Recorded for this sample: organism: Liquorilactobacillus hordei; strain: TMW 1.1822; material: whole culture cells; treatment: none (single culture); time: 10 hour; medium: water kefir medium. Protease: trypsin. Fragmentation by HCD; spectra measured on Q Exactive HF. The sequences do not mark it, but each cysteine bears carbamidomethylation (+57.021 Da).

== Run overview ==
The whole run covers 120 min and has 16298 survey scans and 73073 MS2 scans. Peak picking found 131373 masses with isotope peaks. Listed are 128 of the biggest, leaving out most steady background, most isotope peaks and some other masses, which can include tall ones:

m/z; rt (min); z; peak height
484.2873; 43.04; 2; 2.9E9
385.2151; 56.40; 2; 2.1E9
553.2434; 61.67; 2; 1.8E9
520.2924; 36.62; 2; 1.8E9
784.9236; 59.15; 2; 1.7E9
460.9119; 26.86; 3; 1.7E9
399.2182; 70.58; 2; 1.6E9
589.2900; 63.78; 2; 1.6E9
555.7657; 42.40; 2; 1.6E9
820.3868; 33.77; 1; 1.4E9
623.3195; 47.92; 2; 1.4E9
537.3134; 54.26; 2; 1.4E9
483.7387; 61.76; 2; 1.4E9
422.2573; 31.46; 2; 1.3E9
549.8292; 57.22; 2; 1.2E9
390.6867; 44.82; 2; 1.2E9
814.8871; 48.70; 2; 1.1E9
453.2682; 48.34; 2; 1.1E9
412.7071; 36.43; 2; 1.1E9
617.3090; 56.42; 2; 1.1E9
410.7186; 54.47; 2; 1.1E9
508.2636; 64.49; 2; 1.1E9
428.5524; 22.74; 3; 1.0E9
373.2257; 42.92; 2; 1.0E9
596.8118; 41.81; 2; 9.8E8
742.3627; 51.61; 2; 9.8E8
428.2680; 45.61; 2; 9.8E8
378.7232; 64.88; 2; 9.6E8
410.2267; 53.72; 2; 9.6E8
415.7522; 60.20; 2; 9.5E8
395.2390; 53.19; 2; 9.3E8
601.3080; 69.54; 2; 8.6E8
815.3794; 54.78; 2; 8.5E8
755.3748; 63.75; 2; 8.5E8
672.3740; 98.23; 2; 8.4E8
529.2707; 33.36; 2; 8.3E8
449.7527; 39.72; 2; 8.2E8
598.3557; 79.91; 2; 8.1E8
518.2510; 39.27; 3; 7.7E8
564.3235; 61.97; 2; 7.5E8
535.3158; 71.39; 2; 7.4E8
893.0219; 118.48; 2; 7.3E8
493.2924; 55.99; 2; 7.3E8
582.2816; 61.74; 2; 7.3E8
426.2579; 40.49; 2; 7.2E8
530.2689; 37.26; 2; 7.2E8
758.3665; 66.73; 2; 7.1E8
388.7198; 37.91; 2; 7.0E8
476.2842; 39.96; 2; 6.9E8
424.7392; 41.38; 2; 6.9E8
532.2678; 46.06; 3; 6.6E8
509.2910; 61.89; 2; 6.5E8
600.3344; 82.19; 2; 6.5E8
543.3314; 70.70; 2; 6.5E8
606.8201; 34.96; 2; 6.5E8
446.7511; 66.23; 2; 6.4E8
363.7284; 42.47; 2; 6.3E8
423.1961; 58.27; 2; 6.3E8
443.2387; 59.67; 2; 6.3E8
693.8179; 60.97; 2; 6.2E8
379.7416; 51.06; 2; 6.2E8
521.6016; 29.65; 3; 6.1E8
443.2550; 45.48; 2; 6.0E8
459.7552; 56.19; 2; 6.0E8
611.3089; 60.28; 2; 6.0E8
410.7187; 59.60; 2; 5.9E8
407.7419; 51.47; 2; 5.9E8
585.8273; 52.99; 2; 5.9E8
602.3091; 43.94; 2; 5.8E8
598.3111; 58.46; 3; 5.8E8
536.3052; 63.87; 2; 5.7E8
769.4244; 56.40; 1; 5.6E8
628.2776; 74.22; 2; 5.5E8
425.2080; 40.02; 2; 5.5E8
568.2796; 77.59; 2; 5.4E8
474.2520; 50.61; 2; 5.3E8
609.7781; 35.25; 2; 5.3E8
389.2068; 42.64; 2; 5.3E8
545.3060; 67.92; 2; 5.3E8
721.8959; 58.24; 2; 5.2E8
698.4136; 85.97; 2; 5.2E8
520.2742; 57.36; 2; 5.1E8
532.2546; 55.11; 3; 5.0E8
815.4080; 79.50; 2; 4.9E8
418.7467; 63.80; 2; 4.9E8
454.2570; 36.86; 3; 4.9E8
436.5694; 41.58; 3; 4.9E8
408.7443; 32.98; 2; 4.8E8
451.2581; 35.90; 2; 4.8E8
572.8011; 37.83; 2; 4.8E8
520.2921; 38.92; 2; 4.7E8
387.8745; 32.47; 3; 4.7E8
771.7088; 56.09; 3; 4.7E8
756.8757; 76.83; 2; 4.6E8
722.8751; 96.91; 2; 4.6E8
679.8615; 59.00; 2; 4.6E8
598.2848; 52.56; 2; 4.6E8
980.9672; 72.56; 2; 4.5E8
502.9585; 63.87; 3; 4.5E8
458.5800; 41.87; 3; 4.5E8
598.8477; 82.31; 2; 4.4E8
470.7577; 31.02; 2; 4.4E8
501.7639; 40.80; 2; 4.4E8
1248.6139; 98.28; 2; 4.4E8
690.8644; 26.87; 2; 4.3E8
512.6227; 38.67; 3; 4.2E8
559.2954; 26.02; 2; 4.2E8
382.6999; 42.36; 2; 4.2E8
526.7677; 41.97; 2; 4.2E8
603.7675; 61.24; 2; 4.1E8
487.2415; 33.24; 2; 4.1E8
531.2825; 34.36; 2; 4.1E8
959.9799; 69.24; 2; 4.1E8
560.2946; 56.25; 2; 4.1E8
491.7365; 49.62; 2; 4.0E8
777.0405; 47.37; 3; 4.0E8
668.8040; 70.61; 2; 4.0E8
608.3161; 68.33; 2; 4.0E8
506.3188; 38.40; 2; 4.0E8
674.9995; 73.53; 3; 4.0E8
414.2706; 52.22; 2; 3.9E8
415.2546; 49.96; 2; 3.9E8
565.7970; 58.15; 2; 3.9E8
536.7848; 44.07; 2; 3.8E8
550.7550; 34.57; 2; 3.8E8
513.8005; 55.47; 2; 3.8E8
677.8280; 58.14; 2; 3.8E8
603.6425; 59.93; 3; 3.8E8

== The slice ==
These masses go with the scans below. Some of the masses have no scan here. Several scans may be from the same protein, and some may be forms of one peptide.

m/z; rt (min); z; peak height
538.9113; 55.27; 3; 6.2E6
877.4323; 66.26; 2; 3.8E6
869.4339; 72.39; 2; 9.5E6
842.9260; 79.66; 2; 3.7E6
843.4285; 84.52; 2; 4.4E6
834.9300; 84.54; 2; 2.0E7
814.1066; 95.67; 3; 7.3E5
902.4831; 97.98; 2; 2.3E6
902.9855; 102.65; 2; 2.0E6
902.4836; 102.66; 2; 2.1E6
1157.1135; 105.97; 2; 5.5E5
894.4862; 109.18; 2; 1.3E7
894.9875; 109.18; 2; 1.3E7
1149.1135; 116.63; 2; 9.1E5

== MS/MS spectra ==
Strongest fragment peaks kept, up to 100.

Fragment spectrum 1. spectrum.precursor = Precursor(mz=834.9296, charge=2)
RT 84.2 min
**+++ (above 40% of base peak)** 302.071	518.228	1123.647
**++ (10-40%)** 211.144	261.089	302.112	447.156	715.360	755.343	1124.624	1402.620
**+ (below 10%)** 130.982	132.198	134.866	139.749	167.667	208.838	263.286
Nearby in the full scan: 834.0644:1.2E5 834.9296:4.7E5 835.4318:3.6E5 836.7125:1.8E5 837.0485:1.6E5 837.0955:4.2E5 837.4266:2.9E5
Leading candidate: MEEGVPLVVPEVNEK
Certainty: high
Peaks accounted for: 715.360 -> y6, 1123.647 -> y10, 261.089 -> b2, 447.156 -> b4, 211.144 -> internal PL

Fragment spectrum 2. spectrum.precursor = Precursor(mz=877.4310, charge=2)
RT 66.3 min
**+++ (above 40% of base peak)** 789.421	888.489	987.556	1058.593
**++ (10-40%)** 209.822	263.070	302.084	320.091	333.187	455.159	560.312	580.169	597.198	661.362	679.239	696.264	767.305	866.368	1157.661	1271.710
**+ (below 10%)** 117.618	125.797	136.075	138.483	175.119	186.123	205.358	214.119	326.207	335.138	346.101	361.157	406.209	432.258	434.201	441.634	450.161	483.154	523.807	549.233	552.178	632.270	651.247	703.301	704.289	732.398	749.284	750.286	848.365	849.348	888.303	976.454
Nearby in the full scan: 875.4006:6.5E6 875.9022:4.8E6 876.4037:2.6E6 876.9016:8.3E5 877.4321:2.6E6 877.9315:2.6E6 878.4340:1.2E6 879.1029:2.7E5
Leading candidate: M[+15.9949]DGYNVAVVGATGAVGTR
Certainty: very high
Peaks accounted for: 175.119 -> y1, 333.187 -> y3, 432.258 -> y4, 560.312 -> y6, 661.362 -> y7, 732.398 -> y8, 789.421 -> y9, 888.489 -> y10, 987.556 -> y11, 1058.593 -> y12, 1157.661 -> y13, 1271.710 -> y14, 263.070 -> b2, 320.091 -> b3, 483.154 -> b4, 597.198 -> b5, 696.264 -> b6, 767.305 -> b7, 866.368 -> b8, 302.084 -> b3-H2O, 580.169 -> b5-NH3, 632.270 -> b6-CH4SO, 679.239 -> b6-NH3, 703.301 -> b7-CH4SO, 749.284 -> b7-H2O, 750.286 -> b7-NH3, 848.365 -> b8-H2O, 849.348 -> b8-NH3, 455.159 -> a4, 186.123 -> internal NV-CO, 214.119 -> internal NV, 434.201 -> internal GYNV, 450.161 -> internal DGYN, 136.075 -> immonium Y

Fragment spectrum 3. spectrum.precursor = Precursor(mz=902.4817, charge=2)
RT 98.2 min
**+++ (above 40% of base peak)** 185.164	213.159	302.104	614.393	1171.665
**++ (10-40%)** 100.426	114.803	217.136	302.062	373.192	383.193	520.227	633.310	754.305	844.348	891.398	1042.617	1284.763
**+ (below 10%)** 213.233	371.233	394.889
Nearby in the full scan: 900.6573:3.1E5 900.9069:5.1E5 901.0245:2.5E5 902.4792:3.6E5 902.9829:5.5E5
Leading candidate: MIQM[+15.9949]LEESVLPIASVK
Certainty: high
Peaks accounted for: 614.393 -> y6, 1042.617 -> y10, 1171.665 -> y11, 1284.763 -> y12, 373.192 -> b3, 520.227 -> b4, 633.310 -> b5, 891.398 -> b7, 217.136 -> a2, 185.164 -> internal VL-CO, 213.159 -> internal VL, 371.233 -> internal IASV

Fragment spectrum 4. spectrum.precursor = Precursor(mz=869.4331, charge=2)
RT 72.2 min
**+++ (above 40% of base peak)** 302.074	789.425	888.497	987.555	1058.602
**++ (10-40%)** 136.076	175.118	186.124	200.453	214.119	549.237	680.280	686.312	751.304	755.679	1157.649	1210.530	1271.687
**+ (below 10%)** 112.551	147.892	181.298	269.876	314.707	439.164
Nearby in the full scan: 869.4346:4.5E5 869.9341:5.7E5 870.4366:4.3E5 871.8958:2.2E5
Relative to scan 2, this peptide measures about 16.00 Da lighter. The peaks in common include that scan's y1, y9, y10, y11, y12, y13 and y14. Moved by the same mass: that scan's b6 to 680.280, b7 to 751.304.
Leading candidate: MDGYNVAVVGATGAVGTR
Certainty: high
Peaks accounted for: 175.118 -> y1, 789.425 -> y9, 888.497 -> y10, 987.555 -> y11, 1058.602 -> y12, 1157.649 -> y13, 1271.687 -> y14, 680.280 -> b6, 751.304 -> b7, 186.124 -> internal NV-CO, 214.119 -> internal NV, 136.076 -> immonium Y

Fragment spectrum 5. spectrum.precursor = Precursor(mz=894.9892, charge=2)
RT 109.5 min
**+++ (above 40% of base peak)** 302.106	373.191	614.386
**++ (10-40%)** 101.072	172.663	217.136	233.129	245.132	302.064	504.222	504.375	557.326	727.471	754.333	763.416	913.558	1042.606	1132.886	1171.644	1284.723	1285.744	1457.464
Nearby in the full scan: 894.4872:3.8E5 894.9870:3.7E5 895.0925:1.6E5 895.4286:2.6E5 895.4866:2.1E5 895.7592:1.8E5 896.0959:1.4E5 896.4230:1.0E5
Leading candidate: MIQMLEESVLPIASVK at M+1
Certainty: very high
Peaks accounted for: 614.386 -> y6, 727.471 -> y7, 913.558 -> y9, 1042.606 -> y10, 1171.644 -> y11, 1284.723 -> y12, 245.132 -> b2, 373.191 -> b3, 504.222 -> b4, 763.416 -> y14-H2O(2+), 217.136 -> a2, 101.072 -> immonium Q

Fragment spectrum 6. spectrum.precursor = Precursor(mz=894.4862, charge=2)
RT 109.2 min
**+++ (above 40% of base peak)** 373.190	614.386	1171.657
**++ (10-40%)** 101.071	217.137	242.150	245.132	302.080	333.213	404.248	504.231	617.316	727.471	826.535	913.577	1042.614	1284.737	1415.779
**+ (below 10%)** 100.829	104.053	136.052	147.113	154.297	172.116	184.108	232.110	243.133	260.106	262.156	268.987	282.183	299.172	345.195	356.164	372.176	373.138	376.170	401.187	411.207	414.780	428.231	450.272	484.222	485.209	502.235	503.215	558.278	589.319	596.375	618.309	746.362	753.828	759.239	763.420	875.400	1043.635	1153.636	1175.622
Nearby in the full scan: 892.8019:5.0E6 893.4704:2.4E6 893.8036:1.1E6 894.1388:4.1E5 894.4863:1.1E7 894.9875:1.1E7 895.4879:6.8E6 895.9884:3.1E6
Against scan 3, this peptide measures about 15.99 Da lighter. Recurring here: scan 3's b3, y6, y10, y11 and y12. Shifted by that mass: scan 3's b4 to 504.231, b5 to 617.316, b7 to 875.400.
Leading candidate: MIQMLEESVLPIASVK
Certainty: very high
Peaks accounted for: 147.113 -> y1, 333.213 -> y3, 404.248 -> y4, 614.386 -> y6, 727.471 -> y7, 826.535 -> y8, 913.577 -> y9, 1042.614 -> y10, 1171.657 -> y11, 1284.737 -> y12, 1415.779 -> y13, 245.132 -> b2, 373.190 -> b3, 504.231 -> b4, 617.316 -> b5, 746.362 -> b6, 875.400 -> b7, 596.375 -> y6-H2O, 1153.636 -> y11-H2O, 763.420 -> y14-H2O(2+), 356.164 -> b3-NH3, 217.137 -> a2, 345.195 -> a3, 589.319 -> a5, 232.110 -> internal QM-CO, 242.150 -> internal IQ, 243.133 -> internal LE, 260.106 -> internal QM, 282.183 -> internal PIA, 372.176 -> internal LEE, 502.235 -> internal QMLE, 503.215 -> internal MLEE, 101.071 -> immonium Q, 104.053 -> immonium M

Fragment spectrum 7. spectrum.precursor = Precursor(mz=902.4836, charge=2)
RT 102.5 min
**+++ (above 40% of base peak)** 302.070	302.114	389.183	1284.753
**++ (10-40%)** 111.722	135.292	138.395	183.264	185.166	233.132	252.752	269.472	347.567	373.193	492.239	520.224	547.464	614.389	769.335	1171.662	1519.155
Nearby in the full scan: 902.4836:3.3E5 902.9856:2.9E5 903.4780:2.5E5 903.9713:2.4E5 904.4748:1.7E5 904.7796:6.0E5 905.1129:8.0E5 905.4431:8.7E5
Same precursor as scan 3, but 4 min later. Shared peaks include that scan's b3, b4, y6, y11 and y12.
Leading candidate: MIQM[+15.9949]LEESVLPIASVK
Certainty: low
Could also be: M[+15.9949]IQMLEESVLPIASVK (very low)
The site of the modification is ambiguous.
Peaks accounted for (first sequence): 614.389 -> y6, 1171.662 -> y11, 1284.753 -> y12, 373.193 -> b3, 520.224 -> b4

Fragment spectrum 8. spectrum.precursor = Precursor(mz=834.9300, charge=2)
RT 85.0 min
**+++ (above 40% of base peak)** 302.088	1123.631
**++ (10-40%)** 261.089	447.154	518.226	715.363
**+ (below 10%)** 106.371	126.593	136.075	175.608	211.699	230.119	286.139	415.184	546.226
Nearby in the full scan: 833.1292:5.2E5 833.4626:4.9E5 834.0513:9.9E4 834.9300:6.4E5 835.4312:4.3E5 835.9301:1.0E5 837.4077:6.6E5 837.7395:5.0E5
The same precursor as scan 1. The peaks in common include that scan's b2, b4, y6 and y10.
Leading candidate: MEEGVPLVVPEVNEK
Certainty: high
Peaks accounted for: 715.363 -> y6, 1123.631 -> y10, 261.089 -> b2, 447.154 -> b4, 546.226 -> b5, 518.226 -> a5, 286.139 -> internal EGV, 415.184 -> internal EEGV

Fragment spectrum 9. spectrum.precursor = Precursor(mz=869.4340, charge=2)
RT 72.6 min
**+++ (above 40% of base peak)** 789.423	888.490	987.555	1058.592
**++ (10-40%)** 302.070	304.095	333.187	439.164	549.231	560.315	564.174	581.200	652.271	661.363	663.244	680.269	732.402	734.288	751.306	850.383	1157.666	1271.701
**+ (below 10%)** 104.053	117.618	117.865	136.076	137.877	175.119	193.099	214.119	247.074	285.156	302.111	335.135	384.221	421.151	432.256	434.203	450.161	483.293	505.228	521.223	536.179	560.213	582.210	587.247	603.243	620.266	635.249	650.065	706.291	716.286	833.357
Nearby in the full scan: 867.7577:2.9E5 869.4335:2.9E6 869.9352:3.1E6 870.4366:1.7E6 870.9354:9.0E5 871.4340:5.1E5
Same precursor as scan 4 and at about the same time. The peaks in common include scan 4's b7, y1, y9, y10, y11, y12, y13 and y14.
Leading candidate: MDGYNVAVVGATGAVGTR
Certainty: very high
Peaks accounted for: 175.119 -> y1, 333.187 -> y3, 432.256 -> y4, 560.315 -> y6, 661.363 -> y7, 732.402 -> y8, 789.423 -> y9, 888.490 -> y10, 987.555 -> y11, 1058.592 -> y12, 1157.666 -> y13, 1271.701 -> y14, 247.074 -> b2, 304.095 -> b3, 581.200 -> b5, 680.269 -> b6, 751.306 -> b7, 850.383 -> b8, 564.174 -> b5-NH3, 663.244 -> b6-NH3, 734.288 -> b7-NH3, 833.357 -> b8-NH3, 652.271 -> a6, 214.119 -> internal NV, 285.156 -> internal NVA, 335.135 -> internal GYN, 384.221 -> internal NVAV, 434.203 -> internal GYNV, 450.161 -> internal DGYN, 104.053 -> immonium M, 136.076 -> immonium Y

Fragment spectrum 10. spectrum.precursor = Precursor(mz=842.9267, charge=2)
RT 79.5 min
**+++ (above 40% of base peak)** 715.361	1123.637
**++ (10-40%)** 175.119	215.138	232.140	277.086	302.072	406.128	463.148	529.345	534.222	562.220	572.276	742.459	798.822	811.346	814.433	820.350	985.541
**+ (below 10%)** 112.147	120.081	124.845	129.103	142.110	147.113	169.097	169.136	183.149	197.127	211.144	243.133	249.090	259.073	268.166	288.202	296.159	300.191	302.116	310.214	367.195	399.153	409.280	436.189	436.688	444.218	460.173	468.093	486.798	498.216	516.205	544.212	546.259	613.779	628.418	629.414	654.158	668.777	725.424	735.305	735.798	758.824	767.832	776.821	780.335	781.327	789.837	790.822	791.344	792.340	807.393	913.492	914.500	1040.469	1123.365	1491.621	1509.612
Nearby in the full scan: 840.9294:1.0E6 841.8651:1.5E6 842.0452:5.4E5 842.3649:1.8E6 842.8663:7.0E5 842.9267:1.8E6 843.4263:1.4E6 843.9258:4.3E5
Relative to scan 8, this peptide measures about 15.99 Da heavier. Shared peaks include that scan's y6 and y10. Moved by the same mass: scan 8's b2 to 277.086, b4 to 463.148, b5 to 562.220.
Leading candidate: M[+15.9949]EEGVPLVVPEVNEK
Certainty: very high
Peaks accounted for: 147.113 -> y1, 715.361 -> y6, 814.433 -> y7, 913.492 -> y8, 1123.637 -> y10, 277.086 -> b2, 406.128 -> b3, 463.148 -> b4, 562.220 -> b5, 129.103 -> y1-H2O, 259.073 -> b2-H2O, 399.153 -> b4-CH4SO, 544.212 -> b5-H2O, 249.090 -> a2, 534.222 -> a5, 169.136 -> internal VP-CO, 183.149 -> internal PL-CO, 197.127 -> internal VP, 211.144 -> internal PL, 310.214 -> internal VPL, 409.280 -> internal VPLV

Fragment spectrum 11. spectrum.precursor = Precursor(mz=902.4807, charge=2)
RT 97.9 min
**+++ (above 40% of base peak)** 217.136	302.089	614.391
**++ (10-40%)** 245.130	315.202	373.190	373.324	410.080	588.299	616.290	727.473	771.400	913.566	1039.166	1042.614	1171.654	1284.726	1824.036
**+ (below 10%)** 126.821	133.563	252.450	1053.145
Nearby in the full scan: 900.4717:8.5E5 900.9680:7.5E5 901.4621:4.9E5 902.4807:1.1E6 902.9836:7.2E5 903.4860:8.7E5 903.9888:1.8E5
Same precursor as scan 3 and at about the same time. Shared peaks include scan 3's b3, y6, y10 and y11.
Leading candidate: MIQM[+15.9949]LEESVLPIASVK
Certainty: very high
Peaks accounted for: 614.391 -> y6, 727.473 -> y7, 913.566 -> y9, 1042.614 -> y10, 1171.654 -> y11, 1284.726 -> y12, 245.130 -> b2, 373.190 -> b3, 315.202 -> y3-H2O, 616.290 -> b5-NH3, 217.136 -> a2

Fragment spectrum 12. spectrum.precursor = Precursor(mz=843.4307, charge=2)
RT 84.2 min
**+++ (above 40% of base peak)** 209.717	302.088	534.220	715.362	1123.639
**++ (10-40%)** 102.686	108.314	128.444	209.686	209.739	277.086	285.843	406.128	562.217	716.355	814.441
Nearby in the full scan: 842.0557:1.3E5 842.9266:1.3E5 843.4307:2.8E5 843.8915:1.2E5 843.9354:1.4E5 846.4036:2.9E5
Leading candidate: M[+15.9949]EEGVPLVVPEVNEK at M+1
Certainty: high
Peaks accounted for: 715.362 -> y6, 814.441 -> y7, 1123.639 -> y10, 277.086 -> b2, 406.128 -> b3, 562.217 -> b5, 534.220 -> a5

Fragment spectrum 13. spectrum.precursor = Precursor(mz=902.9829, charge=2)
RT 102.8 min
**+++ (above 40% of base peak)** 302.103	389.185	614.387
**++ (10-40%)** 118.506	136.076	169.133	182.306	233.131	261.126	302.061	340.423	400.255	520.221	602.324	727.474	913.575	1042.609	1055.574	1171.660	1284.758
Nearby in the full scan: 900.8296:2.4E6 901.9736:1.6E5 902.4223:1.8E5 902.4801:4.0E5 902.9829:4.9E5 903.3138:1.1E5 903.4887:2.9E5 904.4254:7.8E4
Leading candidate: M[+15.9949]IQMLEESVLPIASVK at M+1
Certainty: very high
Peaks accounted for: 614.387 -> y6, 727.474 -> y7, 913.575 -> y9, 1042.609 -> y10, 1171.660 -> y11, 1284.758 -> y12, 261.126 -> b2, 389.185 -> b3, 520.221 -> b4, 233.131 -> a2

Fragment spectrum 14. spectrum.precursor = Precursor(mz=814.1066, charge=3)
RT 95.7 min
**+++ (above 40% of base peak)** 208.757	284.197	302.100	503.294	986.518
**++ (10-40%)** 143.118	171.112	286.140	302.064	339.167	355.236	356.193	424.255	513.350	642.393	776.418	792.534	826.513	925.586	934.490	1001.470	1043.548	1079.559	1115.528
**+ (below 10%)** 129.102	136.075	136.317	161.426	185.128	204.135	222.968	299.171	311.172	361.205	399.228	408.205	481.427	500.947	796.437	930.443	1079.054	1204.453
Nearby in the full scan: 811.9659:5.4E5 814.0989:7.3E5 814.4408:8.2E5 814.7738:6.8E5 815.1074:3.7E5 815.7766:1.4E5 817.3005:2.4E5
Leading candidate: GLIANPNCSTIQM[+15.9949]VVALEPLRK
Certainty: high
Peaks accounted for: 513.350 -> y4, 642.393 -> y5, 826.513 -> y7, 925.586 -> y8, 986.518 -> y17(2+), 1043.548 -> y18(2+), 1079.054 -> y19(2+), 171.112 -> b2, 284.197 -> b3, 355.236 -> b4, 129.102 -> y1-H2O, 143.118 -> a2, 299.171 -> internal IAN, 1079.559 -> y19(2+) M+1

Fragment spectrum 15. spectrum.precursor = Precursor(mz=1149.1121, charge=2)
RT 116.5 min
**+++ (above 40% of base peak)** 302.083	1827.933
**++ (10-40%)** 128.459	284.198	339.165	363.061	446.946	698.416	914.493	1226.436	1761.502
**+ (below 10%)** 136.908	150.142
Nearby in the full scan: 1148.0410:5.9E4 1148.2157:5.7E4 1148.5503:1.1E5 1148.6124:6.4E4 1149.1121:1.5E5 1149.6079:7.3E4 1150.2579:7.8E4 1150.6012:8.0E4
Leading candidate: GLIANPNCSTIQMVVALEPLR at M+1
Certainty: low
Peaks accounted for: 698.416 -> y6, 1827.933 -> y16, 914.493 -> y16(2+), 284.198 -> b3

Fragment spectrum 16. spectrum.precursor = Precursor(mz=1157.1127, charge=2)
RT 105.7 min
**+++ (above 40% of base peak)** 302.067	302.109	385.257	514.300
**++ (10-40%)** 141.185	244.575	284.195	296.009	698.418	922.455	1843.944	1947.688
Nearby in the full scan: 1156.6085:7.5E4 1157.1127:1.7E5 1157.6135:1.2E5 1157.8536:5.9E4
Leading candidate: GLIANPNCSTIQM[+15.9949]VVALEPLR at M+1
Certainty: high
Peaks accounted for: 385.257 -> y3, 514.300 -> y4, 698.418 -> y6, 1843.944 -> y16, 284.195 -> b3

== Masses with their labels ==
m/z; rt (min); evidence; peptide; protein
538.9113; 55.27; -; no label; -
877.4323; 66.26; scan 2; M[+15.9949]DGYNVAVVGATGAVGTR; asd
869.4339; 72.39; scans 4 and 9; MDGYNVAVVGATGAVGTR; asd
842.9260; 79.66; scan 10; M[+15.9949]EEGVPLVVPEVNEK; asd
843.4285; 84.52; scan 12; M[+15.9949]EEGVPLVVPEVNEK at M+1; asd
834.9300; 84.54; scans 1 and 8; MEEGVPLVVPEVNEK; asd
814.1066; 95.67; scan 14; GLIANPNCSTIQM[+15.9949]VVALEPLRK; asd
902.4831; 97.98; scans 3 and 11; MIQM[+15.9949]LEESVLPIASVK; asd
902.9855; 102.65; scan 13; M[+15.9949]IQMLEESVLPIASVK at M+1; asd
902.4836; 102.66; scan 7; MIQM[+15.9949]LEESVLPIASVK (site uncertain); asd
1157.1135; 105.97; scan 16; GLIANPNCSTIQM[+15.9949]VVALEPLR at M+1; asd
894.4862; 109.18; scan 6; MIQMLEESVLPIASVK; asd
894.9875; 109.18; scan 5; MIQMLEESVLPIASVK at M+1; asd
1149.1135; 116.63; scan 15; GLIANPNCSTIQMVVALEPLR at M+1 (uncertain); asd, if the peptide is right

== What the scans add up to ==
- Scans 1, 2, 3, 4, 5, 6, 7, 8, 9, 10, 11, 12, 13, 14 and 16: 5 peptides of Aspartate-semialdehyde dehydrogenase (asd, A0A3S6QPN3, Liquorilactobacillus hordei). These scans cover residues 1-34, 101-115 and 122-143 of its 349 residues. Scan 15 may belong here too.